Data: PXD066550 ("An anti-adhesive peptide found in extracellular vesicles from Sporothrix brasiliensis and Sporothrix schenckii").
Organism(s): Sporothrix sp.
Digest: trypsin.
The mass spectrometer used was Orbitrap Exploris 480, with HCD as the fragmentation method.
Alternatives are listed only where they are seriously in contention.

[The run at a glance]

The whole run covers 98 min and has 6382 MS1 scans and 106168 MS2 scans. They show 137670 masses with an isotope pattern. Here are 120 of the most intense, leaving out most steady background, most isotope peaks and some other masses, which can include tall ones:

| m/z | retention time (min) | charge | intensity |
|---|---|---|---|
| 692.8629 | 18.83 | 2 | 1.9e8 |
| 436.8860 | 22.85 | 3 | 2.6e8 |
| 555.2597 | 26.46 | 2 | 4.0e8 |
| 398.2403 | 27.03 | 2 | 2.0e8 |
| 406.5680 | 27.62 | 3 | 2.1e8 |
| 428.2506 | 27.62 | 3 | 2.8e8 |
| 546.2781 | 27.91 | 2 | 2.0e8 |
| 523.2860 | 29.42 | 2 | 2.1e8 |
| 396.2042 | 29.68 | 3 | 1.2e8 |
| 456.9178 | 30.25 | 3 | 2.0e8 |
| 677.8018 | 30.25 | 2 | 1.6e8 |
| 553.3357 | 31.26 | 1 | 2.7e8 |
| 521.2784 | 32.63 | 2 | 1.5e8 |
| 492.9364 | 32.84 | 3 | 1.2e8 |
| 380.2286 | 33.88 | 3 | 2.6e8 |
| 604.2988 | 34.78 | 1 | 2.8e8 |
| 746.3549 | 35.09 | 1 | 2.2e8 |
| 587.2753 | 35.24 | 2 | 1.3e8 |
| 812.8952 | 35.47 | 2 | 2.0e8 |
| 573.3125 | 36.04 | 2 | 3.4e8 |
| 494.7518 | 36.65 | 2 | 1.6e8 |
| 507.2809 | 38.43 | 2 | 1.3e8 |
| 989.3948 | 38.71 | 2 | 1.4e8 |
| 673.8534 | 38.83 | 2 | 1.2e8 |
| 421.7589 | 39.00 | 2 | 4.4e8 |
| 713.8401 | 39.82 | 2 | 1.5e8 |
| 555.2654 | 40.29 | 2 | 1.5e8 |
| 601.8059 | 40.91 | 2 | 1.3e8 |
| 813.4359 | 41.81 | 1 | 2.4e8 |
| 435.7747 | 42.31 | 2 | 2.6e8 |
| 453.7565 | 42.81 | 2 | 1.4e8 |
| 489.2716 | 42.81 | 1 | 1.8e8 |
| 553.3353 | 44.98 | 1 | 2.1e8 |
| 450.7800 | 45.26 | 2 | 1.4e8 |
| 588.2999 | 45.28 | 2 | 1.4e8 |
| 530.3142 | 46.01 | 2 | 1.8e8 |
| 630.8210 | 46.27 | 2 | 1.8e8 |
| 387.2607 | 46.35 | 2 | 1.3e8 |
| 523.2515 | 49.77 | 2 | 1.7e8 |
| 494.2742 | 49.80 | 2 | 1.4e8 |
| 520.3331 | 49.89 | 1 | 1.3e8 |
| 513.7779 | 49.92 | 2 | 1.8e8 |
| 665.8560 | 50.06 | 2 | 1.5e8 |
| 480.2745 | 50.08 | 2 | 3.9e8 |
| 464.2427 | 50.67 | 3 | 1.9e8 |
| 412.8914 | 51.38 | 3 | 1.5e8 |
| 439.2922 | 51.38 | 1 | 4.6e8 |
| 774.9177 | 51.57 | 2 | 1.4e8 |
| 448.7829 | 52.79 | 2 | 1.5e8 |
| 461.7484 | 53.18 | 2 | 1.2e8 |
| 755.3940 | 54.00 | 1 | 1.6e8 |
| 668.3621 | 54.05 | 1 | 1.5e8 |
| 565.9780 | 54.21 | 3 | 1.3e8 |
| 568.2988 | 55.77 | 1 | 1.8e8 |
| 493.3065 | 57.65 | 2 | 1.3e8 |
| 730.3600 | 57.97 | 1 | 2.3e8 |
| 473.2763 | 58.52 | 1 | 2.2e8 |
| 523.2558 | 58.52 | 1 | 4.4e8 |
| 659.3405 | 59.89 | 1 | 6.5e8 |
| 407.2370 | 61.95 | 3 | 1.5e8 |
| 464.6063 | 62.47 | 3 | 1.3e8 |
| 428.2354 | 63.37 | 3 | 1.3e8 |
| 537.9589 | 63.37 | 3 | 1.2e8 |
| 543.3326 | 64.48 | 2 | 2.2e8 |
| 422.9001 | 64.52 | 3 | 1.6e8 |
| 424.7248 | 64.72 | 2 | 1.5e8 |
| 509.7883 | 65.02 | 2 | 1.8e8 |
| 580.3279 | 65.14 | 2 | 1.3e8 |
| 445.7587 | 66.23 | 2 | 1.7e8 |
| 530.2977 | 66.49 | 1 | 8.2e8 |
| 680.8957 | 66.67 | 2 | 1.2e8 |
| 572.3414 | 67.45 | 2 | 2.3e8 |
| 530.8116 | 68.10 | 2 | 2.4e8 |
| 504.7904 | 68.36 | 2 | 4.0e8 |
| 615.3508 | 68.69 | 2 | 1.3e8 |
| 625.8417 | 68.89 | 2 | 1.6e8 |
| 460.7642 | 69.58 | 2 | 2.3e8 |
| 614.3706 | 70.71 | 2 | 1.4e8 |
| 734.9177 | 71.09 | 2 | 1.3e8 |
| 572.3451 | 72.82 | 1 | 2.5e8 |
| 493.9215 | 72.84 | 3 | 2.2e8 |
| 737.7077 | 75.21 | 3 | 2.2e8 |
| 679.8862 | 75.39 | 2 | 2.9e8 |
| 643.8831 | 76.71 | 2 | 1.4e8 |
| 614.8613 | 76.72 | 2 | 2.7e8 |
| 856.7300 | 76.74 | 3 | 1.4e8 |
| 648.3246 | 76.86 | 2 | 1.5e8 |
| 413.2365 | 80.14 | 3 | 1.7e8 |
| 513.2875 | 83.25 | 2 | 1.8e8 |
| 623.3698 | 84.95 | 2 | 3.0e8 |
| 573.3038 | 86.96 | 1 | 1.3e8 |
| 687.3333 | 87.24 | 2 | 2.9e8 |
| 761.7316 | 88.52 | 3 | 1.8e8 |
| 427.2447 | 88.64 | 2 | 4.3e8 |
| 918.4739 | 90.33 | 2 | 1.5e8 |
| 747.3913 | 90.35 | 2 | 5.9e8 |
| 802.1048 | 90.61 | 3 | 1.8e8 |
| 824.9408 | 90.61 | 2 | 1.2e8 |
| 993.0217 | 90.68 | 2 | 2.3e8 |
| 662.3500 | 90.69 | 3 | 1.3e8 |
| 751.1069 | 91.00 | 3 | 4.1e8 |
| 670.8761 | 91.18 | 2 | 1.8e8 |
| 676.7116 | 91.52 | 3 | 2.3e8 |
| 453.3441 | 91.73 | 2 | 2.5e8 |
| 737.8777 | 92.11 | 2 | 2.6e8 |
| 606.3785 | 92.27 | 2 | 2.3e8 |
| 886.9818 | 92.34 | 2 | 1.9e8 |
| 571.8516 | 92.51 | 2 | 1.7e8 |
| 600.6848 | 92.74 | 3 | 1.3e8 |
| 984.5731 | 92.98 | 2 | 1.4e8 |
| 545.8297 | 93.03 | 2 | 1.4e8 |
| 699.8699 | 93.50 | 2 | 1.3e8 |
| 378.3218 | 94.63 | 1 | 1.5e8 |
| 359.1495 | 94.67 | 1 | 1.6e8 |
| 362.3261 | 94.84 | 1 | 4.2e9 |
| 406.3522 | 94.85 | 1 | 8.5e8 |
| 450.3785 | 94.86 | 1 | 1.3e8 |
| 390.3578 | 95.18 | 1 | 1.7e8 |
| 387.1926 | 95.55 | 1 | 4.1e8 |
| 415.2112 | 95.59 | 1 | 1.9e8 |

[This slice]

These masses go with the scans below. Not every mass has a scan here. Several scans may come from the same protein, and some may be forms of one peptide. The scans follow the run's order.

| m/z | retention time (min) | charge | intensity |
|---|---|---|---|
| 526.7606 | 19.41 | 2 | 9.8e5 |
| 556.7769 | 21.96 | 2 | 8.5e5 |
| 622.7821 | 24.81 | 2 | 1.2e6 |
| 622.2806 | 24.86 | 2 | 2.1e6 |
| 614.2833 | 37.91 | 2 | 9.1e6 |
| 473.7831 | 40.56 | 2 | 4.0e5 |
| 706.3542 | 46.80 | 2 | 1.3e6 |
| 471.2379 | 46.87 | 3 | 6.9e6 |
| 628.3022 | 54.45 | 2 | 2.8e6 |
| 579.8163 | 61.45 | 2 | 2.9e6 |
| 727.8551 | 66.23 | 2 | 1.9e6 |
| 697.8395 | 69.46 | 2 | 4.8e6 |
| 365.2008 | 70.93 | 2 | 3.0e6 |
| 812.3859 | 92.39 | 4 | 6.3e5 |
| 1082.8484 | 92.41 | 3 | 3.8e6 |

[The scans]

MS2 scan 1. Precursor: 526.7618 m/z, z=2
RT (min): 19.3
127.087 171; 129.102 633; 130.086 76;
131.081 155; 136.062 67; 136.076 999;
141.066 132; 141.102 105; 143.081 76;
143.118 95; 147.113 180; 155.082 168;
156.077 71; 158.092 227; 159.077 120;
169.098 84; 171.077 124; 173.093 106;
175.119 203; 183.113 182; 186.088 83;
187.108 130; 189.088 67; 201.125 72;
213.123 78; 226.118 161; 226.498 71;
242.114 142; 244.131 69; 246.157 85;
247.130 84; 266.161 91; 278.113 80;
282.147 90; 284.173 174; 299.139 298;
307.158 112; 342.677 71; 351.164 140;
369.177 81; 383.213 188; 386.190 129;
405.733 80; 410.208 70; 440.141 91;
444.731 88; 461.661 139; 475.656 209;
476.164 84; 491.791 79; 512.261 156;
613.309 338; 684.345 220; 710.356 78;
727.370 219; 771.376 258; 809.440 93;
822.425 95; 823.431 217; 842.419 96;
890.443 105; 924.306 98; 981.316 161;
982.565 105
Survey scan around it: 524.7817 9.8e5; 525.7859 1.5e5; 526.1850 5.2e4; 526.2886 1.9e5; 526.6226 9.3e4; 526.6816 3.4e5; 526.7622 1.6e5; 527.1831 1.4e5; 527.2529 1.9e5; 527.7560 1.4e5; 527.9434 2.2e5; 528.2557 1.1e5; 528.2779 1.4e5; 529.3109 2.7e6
Fragment matches: 175.119 y1, 246.157 y2, 383.213 y3, 512.261 y4, 613.309 y5, 307.158 y5++, 684.345 y6, 342.677 y6++, 771.376 y7, 386.190 y7++, 842.419 y8, 282.147 b3, 369.177 b4, 158.092 y1-NH3, 351.164 b4-H2O, 183.113 a2
Top candidate: (-17.03)-QVASATEHAR
Posterior probability: 99%

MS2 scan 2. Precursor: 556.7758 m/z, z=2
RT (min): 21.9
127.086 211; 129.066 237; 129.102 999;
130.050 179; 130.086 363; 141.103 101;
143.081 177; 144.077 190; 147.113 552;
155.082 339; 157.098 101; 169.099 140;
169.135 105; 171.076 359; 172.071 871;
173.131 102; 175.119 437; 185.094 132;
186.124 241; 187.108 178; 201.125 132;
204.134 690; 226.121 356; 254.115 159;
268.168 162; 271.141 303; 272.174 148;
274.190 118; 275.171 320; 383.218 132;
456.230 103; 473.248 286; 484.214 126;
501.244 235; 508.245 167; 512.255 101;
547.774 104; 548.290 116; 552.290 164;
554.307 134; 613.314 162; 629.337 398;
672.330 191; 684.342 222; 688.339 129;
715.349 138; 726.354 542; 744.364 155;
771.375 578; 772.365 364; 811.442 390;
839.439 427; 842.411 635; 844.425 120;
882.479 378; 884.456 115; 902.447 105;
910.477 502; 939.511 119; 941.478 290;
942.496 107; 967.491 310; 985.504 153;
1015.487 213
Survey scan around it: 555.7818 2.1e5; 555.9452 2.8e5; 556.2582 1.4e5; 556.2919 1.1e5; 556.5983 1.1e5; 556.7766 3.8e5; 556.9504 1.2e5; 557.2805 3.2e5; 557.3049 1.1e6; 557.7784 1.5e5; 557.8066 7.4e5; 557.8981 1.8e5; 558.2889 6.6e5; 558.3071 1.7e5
Compared with scan 1, the neutral mass is about 60.03 Da heavier. The peaks in common include that scan's y1, y3, y4, y6, y7 and y8.
Fragment matches: 175.119 y1, 383.218 y3, 512.255 y4, 684.342 y6, 771.375 y7, 842.411 y8, 941.478 y9, 172.071 b1, 271.141 b2, 254.115 b2-NH3, 144.077 a1, 547.774 p-H2O++
Top candidate: (+43.01)-QVASATEHAR
Posterior probability: 75%

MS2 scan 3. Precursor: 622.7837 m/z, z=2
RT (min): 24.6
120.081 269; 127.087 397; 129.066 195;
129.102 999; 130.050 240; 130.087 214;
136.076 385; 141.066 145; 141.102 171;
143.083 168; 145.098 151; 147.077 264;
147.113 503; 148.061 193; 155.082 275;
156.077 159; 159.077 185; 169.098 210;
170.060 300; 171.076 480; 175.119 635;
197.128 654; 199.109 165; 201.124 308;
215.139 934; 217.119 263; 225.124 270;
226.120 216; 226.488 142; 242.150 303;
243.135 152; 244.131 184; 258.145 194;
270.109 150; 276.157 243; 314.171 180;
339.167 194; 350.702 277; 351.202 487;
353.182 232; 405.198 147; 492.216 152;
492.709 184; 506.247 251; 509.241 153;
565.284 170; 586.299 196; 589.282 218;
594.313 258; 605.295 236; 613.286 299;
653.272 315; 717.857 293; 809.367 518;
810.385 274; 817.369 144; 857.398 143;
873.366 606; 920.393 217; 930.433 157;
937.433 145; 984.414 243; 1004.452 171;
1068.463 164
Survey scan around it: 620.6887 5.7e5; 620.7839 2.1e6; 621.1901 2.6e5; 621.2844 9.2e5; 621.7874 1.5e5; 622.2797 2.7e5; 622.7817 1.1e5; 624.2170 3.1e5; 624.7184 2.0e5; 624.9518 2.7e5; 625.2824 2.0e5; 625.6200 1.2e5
Fragment matches: 147.113 y1, 276.157 y2, 405.198 y3, 506.247 y4, 653.272 y5, 873.366 y7, 243.135 b2, 129.102 y1-H2O, 130.087 y1-NH3, 258.145 y2-H2O, 589.282 y5-CH4SO, 809.367 y7-CH4SO, 492.216 y8-H2O++, 492.709 y8-NH3++, 225.124 b2-H2O, 353.182 b3-H2O, 215.139 a2, 136.076 immonium Y
Top candidate: ELQGYM(+15.99)TEEK selected as M+1
Posterior probability: 99%

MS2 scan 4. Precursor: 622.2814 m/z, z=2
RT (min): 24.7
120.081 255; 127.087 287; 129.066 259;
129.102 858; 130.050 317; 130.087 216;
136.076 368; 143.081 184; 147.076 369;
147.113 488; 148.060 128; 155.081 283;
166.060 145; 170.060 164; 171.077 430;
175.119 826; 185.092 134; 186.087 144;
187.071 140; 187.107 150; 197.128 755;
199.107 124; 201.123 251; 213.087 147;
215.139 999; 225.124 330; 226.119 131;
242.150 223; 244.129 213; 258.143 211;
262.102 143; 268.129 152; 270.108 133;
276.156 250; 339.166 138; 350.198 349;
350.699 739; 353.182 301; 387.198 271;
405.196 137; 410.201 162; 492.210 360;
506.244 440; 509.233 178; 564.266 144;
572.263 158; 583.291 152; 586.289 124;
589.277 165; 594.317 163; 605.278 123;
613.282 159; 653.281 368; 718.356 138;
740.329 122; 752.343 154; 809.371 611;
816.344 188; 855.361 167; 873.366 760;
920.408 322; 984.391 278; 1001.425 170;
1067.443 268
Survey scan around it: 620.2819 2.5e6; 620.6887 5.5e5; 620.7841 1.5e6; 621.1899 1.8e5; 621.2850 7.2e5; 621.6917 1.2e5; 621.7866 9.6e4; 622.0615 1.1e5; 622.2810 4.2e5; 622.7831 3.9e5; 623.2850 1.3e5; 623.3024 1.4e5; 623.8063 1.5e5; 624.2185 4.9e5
Fragment matches: 147.113 y1, 276.156 y2, 405.196 y3, 506.244 y4, 653.281 y5, 816.344 y6, 873.366 y7, 1001.425 y8, 129.102 y1-H2O, 130.087 y1-NH3, 258.143 y2-H2O, 752.343 y6-CH4SO, 809.371 y7-CH4SO, 855.361 y7-H2O, 984.391 y8-NH3, 492.210 y8-H2O++, 225.124 b2-H2O, 353.182 b3-H2O, 410.201 b4-H2O, 215.139 a2, 136.076 immonium Y
Top candidate: ELQGYM(+15.99)TEEK
Posterior probability: 99%

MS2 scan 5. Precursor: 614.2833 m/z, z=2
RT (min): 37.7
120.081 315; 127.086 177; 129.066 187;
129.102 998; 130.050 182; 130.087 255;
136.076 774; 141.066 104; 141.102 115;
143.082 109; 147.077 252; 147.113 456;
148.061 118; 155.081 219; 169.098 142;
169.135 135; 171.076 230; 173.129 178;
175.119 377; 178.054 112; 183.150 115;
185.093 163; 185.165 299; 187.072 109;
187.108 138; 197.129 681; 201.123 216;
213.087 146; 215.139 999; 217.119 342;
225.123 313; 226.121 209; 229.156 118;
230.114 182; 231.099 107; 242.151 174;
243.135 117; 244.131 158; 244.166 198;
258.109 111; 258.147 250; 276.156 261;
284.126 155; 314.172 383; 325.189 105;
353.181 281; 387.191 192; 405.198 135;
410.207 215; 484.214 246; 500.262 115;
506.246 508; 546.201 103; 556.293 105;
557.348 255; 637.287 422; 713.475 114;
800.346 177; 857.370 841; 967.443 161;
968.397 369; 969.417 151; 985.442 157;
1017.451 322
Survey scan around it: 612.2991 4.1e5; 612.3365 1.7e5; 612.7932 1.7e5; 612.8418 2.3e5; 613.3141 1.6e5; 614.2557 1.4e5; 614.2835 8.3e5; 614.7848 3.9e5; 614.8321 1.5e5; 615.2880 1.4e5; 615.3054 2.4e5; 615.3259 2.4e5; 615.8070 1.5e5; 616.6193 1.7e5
Against scan 4, this peptide measures about 16.00 Da lighter. Recurring here: that scan's y1, y2, y3 and y4. Moved by the same mass: that scan's y5 to 637.287, y6 to 800.346, y7 to 857.370, y8 to 985.442.
Fragment matches: 147.113 y1, 276.156 y2, 405.198 y3, 506.246 y4, 637.287 y5, 800.346 y6, 857.370 y7, 985.442 y8, 243.135 b2, 129.102 y1-H2O, 130.087 y1-NH3, 258.147 y2-H2O, 387.191 y3-H2O, 968.397 y8-NH3, 484.214 y8-H2O++, 225.123 b2-H2O, 353.181 b3-H2O, 410.207 b4-H2O, 215.139 a2, 213.087 int TE-H2O, 231.099 int TE, 242.151 int LQ, 136.076 immonium Y
Top candidate: ELQGYMTEEK
Posterior probability: 99%

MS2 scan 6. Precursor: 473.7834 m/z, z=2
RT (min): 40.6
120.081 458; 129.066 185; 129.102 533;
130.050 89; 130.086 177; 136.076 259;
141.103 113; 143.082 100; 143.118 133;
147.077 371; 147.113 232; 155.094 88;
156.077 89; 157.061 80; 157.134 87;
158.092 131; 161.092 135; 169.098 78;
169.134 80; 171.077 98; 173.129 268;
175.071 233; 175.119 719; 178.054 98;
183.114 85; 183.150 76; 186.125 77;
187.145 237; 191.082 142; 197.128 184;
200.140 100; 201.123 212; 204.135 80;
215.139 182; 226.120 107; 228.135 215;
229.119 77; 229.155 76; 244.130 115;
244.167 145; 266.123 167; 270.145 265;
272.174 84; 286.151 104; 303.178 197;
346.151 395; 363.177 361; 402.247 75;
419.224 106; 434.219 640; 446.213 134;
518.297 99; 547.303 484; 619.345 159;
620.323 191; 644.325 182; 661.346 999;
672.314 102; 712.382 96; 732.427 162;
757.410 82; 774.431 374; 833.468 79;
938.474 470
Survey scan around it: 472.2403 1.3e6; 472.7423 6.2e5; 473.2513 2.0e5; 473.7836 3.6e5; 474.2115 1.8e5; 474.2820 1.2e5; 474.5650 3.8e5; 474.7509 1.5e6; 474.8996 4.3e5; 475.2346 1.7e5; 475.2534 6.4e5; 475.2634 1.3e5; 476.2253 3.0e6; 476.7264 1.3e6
Fragment matches: 147.113 y1, 204.135 y2, 419.224 y5, 518.297 y6, 619.345 y7, 732.427 y8, 833.468 y9, 215.139 b2, 129.102 y1-H2O, 130.086 y1-NH3, 186.125 y2-H2O, 197.128 b2-H2O, 187.145 a2
Top candidate: LTLTVGSAGK
Posterior probability: 30%
Runners-up: LTITVGSAGK, 30%; ITITVGSAGK, 30%

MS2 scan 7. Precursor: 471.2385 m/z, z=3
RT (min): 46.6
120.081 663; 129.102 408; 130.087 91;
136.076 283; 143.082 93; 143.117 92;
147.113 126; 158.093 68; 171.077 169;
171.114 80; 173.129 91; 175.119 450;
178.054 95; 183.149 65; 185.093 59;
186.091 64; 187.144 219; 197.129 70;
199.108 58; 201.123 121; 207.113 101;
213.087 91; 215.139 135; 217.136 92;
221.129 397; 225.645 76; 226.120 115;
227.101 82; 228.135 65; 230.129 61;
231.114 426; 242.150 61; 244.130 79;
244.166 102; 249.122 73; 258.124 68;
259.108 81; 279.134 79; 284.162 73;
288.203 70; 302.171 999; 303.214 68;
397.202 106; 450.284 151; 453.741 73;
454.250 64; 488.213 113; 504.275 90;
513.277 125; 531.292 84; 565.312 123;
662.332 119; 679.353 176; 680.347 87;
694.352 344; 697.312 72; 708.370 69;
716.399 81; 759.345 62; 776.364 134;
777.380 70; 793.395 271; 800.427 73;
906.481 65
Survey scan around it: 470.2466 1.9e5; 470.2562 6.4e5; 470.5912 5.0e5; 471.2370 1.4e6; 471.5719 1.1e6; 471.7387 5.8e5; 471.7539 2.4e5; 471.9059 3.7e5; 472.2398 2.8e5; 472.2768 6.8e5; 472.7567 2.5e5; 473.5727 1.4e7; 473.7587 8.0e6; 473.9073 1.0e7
Fragment matches: 175.119 y1, 303.214 y2, 450.284 y3, 225.645 y3++, 565.312 y4, 679.353 y5, 793.395 y6, 397.202 y6++, 906.481 y7, 453.741 y7++, 158.093 y1-NH3, 662.332 y5-NH3, 776.364 y6-NH3, 258.124 b2-H2O, 259.108 b2-NH3, 488.213 b4-H2O, 120.081 immonium F
Top candidate: QFETLNNDFKR
Posterior probability: 99%

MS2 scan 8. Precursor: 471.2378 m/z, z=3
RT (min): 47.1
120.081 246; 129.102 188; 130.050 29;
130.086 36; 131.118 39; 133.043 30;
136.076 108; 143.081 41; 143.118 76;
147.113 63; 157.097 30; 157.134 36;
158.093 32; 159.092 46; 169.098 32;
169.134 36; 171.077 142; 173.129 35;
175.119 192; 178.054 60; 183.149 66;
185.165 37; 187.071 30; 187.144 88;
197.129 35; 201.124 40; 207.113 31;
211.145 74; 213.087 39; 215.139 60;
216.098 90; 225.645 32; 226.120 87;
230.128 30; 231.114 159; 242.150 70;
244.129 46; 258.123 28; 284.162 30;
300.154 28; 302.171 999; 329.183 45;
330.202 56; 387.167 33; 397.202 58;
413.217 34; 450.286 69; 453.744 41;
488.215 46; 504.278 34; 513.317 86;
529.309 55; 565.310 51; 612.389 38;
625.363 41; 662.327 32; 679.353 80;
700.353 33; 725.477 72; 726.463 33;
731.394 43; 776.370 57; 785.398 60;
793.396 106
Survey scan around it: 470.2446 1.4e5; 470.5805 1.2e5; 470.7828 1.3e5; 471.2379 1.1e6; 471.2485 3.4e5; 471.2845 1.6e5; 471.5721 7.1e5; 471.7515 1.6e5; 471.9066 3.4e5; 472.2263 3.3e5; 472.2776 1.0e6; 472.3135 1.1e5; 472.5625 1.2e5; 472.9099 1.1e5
Same precursor as scan 7 and at about the same time. The peaks in common include scan 7's y1, y3, y3++, y4, y5, y6, y6++ and y7++.
Fragment matches: 175.119 y1, 450.286 y3, 225.645 y3++, 565.310 y4, 679.353 y5, 793.396 y6, 397.202 y6++, 453.744 y7++, 158.093 y1-NH3, 662.327 y5-NH3, 776.370 y6-NH3, 258.123 b2-H2O, 387.167 b3-H2O, 488.215 b4-H2O, 329.183 int TLN, 120.081 immonium F
Top candidate: QFETLNNDFKR
Posterior probability: 99%

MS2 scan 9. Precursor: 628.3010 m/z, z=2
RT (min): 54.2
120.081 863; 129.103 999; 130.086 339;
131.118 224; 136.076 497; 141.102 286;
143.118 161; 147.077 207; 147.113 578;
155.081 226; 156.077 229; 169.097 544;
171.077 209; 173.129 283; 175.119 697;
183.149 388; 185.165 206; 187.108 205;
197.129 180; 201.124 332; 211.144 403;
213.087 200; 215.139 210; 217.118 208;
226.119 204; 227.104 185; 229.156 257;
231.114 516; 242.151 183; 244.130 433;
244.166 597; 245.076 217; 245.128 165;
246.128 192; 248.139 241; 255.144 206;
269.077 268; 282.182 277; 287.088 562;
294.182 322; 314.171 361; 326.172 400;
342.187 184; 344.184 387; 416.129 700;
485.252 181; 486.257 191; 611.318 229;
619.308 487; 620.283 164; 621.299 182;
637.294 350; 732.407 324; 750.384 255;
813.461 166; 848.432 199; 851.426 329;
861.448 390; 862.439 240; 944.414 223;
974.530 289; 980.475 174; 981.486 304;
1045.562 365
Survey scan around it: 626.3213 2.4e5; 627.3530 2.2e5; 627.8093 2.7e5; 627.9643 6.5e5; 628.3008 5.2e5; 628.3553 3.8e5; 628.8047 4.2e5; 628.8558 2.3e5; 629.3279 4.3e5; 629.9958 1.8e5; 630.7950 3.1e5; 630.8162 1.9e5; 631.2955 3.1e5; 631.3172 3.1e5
Compared with scan 7, the neutral mass is about 156.11 Da lighter. Shifted by that mass: that scan's y2 to 147.113 (y1 here), y3 to 294.182 (y2 here), y6 to 637.294 (y5 here), y7 to 750.384 (y6 here).
Fragment matches: 147.113 y1, 294.182 y2, 637.294 y5, 750.384 y6, 851.426 y7, 980.475 y8, 619.308 b5, 129.103 y1-H2O, 130.086 y1-NH3, 944.414 b8-H2O, 248.139 a2, 326.172 int ETL-H2O, 344.184 int ETL, 120.081 immonium F
Top candidate: QFETLNNDFK
Posterior probability: 99%

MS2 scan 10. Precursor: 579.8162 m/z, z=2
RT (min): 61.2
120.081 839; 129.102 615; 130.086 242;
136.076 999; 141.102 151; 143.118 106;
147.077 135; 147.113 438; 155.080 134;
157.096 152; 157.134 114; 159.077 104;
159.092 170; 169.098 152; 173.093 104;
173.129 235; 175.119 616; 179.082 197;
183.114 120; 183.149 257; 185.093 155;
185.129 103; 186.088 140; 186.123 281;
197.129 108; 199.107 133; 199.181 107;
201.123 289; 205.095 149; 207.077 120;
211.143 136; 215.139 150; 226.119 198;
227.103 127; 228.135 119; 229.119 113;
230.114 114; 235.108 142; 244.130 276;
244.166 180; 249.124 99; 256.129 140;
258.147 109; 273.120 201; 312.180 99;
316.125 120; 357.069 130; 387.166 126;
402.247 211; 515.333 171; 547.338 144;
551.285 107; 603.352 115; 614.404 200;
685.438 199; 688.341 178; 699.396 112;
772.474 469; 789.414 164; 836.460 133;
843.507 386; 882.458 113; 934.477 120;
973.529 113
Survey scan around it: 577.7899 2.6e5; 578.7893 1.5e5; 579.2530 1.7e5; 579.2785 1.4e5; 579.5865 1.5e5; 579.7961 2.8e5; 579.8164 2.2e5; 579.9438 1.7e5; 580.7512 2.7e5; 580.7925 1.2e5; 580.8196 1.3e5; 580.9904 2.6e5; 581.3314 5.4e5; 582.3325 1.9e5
Fragment matches: 175.119 y1, 402.247 y4, 515.333 y5, 614.404 y6, 685.438 y7, 772.474 y8, 843.507 y9, 316.125 b3, 387.166 b4
Top candidate: (+43.01)-SGQASAVLGAVR
Posterior probability: 80%

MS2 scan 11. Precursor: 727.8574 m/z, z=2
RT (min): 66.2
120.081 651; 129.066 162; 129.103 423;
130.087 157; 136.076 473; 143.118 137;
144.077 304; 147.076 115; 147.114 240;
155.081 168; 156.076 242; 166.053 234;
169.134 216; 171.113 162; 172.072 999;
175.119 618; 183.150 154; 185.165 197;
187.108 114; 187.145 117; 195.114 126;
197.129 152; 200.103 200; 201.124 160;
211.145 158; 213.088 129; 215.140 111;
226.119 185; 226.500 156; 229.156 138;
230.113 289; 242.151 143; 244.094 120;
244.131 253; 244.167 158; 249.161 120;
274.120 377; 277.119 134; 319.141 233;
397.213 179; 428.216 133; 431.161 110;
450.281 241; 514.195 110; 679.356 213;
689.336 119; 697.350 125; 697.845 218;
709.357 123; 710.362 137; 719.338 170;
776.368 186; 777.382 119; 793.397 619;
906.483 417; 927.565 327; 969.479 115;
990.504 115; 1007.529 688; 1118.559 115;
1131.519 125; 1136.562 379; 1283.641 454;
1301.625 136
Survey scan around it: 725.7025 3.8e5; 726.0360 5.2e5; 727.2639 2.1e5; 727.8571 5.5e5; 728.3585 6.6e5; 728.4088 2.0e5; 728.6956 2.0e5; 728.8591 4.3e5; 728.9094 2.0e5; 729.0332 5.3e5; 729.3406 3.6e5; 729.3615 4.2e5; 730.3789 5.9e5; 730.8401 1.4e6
Compared with scan 7, the neutral mass is about 43.01 Da heavier. Shared peaks include scan 7's y1, y3, y5, y6 and y7.
Fragment matches: 175.119 y1, 450.281 y3, 679.356 y5, 793.397 y6, 906.483 y7, 1007.529 y8, 1136.562 y9, 1283.641 y10, 172.072 b1, 319.141 b2, 990.504 y8-NH3, 1118.559 y9-H2O, 431.161 b3-NH3, 144.077 a1, 719.338 p-NH3++, 187.145 int TL-CO, 197.129 int TL-H2O, 215.140 int TL, 277.119 int FE, 120.081 immonium F
Top candidate: (+43.01)-QFETLNNDFKR
Posterior probability: 85%

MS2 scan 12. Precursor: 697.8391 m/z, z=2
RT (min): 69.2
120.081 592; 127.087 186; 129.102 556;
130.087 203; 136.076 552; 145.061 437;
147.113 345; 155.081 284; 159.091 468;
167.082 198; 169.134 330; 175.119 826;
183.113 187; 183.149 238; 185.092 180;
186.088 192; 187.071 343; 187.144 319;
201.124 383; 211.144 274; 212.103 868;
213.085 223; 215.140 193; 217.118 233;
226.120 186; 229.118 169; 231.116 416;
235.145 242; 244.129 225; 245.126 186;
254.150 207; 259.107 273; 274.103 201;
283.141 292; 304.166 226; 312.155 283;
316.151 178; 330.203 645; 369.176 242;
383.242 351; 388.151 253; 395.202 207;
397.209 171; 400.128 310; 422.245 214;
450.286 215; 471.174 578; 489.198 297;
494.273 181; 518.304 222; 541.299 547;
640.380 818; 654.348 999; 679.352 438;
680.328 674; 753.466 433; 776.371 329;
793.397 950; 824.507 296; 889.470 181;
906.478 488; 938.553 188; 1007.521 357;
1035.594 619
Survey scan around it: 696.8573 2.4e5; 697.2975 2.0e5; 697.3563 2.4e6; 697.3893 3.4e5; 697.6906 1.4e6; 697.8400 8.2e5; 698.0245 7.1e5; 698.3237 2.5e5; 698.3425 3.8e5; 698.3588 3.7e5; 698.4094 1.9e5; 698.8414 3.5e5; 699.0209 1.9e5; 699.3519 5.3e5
Relative to scan 8, the neutral mass is about 17.03 Da lighter. The peaks in common include scan 8's y1, y3, y5 and y6.
Fragment matches: 175.119 y1, 450.286 y3, 679.352 y5, 793.397 y6, 906.478 y7, 1007.521 y8, 259.107 b2, 388.151 b3, 489.198 b4, 776.371 y6-NH3, 231.116 a2, 120.081 immonium F
Top candidate: (-17.03)-QFETLNNDFKR
Posterior probability: 99%

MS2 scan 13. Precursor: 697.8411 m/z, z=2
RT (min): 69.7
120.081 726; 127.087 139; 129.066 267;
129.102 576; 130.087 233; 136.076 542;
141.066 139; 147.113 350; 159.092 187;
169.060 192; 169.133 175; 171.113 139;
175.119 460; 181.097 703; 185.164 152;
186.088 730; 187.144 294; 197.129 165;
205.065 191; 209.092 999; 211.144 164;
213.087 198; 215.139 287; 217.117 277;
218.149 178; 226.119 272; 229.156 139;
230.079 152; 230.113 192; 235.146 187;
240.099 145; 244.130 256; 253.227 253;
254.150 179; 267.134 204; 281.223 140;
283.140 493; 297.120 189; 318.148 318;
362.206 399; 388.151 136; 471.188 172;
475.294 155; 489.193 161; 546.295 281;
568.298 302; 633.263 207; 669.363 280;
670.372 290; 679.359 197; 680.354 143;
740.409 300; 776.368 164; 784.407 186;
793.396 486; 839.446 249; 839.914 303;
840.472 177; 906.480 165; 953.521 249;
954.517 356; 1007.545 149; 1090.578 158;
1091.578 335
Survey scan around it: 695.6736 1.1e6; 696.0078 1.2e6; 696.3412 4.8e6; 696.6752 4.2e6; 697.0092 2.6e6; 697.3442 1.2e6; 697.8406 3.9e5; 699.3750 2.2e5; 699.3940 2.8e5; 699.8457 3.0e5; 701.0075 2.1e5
The same precursor as scan 12. Shared peaks include scan 12's b3, b4, y1, y5, y6 and y7.
Fragment matches: 175.119 y1, 679.359 y5, 793.396 y6, 906.480 y7, 388.151 b3, 489.193 b4, 776.368 y6-NH3, 471.188 b4-H2O, 120.081 immonium F
Top candidate: (-17.03)-QFETLNNDFKR
Posterior probability: 99%

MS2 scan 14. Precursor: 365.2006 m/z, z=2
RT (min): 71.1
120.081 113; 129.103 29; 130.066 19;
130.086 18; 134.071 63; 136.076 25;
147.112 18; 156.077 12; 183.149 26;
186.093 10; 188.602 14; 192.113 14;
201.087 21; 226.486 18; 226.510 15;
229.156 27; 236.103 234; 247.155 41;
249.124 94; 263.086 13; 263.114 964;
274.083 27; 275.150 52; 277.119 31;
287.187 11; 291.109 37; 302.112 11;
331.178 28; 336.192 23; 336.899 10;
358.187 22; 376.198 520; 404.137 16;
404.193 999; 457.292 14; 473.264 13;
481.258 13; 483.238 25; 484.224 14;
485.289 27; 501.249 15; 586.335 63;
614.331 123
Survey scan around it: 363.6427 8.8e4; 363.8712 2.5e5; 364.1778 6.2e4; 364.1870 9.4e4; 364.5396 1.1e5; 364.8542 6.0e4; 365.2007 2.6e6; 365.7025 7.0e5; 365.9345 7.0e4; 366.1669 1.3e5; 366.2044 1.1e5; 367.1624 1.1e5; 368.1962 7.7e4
Fragment matches: -
Top candidate: no confident match

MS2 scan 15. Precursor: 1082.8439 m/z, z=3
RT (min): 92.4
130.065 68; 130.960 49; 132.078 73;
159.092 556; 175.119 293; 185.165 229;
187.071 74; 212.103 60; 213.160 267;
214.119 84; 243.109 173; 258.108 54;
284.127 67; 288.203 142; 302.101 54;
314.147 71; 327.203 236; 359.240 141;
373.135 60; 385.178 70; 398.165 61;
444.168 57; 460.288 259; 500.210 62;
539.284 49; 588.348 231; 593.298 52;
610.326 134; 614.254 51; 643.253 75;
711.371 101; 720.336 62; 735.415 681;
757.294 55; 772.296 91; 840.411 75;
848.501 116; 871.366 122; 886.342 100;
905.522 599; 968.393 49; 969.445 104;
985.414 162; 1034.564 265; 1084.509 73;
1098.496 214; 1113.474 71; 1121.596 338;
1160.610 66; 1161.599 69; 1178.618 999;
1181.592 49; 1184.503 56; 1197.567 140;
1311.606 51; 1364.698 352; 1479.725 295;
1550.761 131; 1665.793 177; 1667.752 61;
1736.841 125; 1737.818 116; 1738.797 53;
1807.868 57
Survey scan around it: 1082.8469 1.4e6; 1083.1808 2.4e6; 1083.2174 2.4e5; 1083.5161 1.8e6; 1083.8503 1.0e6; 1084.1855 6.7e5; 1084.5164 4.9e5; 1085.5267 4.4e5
Fragment matches: 175.119 y1, 288.203 y2, 359.240 y3, 460.288 y4, 588.348 y5, 735.415 y6, 848.501 y7, 905.522 y8, 1034.564 y9, 1121.596 y10, 1178.618 y11, 1364.698 y12, 1479.725 y13, 1550.761 y14, 1665.793 y15, 1736.841 y16, 1807.868 y17, 213.160 b2, 327.203 b3, 539.284 b5, 610.326 b6, 711.371 b7, 840.411 b8, 969.445 b9, 1098.496 b10, 1197.567 b11, 1311.606 b12, 1160.610 y11-H2O, 1161.599 y11-NH3, 593.298 b6-NH3, 185.165 a2, 187.071 int DA, 212.103 int NP, 214.119 int VN, 243.109 int NQ, 258.108 int AAD, 284.127 int PDA, 302.101 int DAD, 314.147 int NQA, 373.135 int ADAD, 398.165 int NPDA, 159.092 immonium W
Top candidate: IVNPDATEEEVNQAADADWGSEGIFQTALR
Posterior probability: 99%

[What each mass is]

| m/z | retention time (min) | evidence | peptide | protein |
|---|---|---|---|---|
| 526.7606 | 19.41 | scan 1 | (-17.03)-QVASATEHAR | t-SNARE coiled-coil homology domain-containing protein (A0ABP0C2E8) |
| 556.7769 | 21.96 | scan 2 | (+43.01)-QVASATEHAR (uncertain) | t-SNARE coiled-coil homology domain-containing protein (A0ABP0C2E8), if the peptide is right |
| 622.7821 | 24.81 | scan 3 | ELQGYM(+15.99)TEEK selected as M+1 | t-SNARE coiled-coil homology domain-containing protein (A0ABP0C2E8) |
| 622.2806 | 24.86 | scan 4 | ELQGYM(+15.99)TEEK | t-SNARE coiled-coil homology domain-containing protein (A0ABP0C2E8) |
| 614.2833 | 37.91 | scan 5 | ELQGYMTEEK | t-SNARE coiled-coil homology domain-containing protein (A0ABP0C2E8) |
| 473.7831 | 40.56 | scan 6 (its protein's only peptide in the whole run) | LTLTVGSAGK (I or L uncertain) | BNA3 (rests on one peptide) |
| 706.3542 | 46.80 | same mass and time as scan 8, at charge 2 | QFETLNNDFKR | t-SNARE coiled-coil homology domain-containing protein (A0ABP0C2E8) |
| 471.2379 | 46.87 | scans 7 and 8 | QFETLNNDFKR | t-SNARE coiled-coil homology domain-containing protein (A0ABP0C2E8) |
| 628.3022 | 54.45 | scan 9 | QFETLNNDFK | t-SNARE coiled-coil homology domain-containing protein (A0ABP0C2E8) |
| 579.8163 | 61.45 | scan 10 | (+43.01)-SGQASAVLGAVR (uncertain) | t-SNARE coiled-coil homology domain-containing protein (A0ABP0C2E8), if the peptide is right |
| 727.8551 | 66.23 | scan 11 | (+43.01)-QFETLNNDFKR | t-SNARE coiled-coil homology domain-containing protein (A0ABP0C2E8) |
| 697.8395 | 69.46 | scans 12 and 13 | (-17.03)-QFETLNNDFKR | t-SNARE coiled-coil homology domain-containing protein (A0ABP0C2E8) |
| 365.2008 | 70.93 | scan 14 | unknown | - |
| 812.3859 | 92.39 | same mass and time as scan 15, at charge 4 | IVNPDATEEEVNQAADADWGSEGIFQTALR | t-SNARE coiled-coil homology domain-containing protein (A0ABP0C2E8) |
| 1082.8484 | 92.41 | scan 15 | IVNPDATEEEVNQAADADWGSEGIFQTALR | t-SNARE coiled-coil homology domain-containing protein (A0ABP0C2E8) |

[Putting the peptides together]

- Scans 1, 3, 4, 5, 7, 8, 9, 11, 12, 13 and 15: 5 peptides of t-SNARE coiled-coil homology domain-containing protein (SEUCBS140593_006099, A0ABP0C2E8, Sporothrix eucalyptigena). These scans cover residues 140-160, 176-205 and 274-283 of its 318 residues. Scans 2 and 10 may belong here too.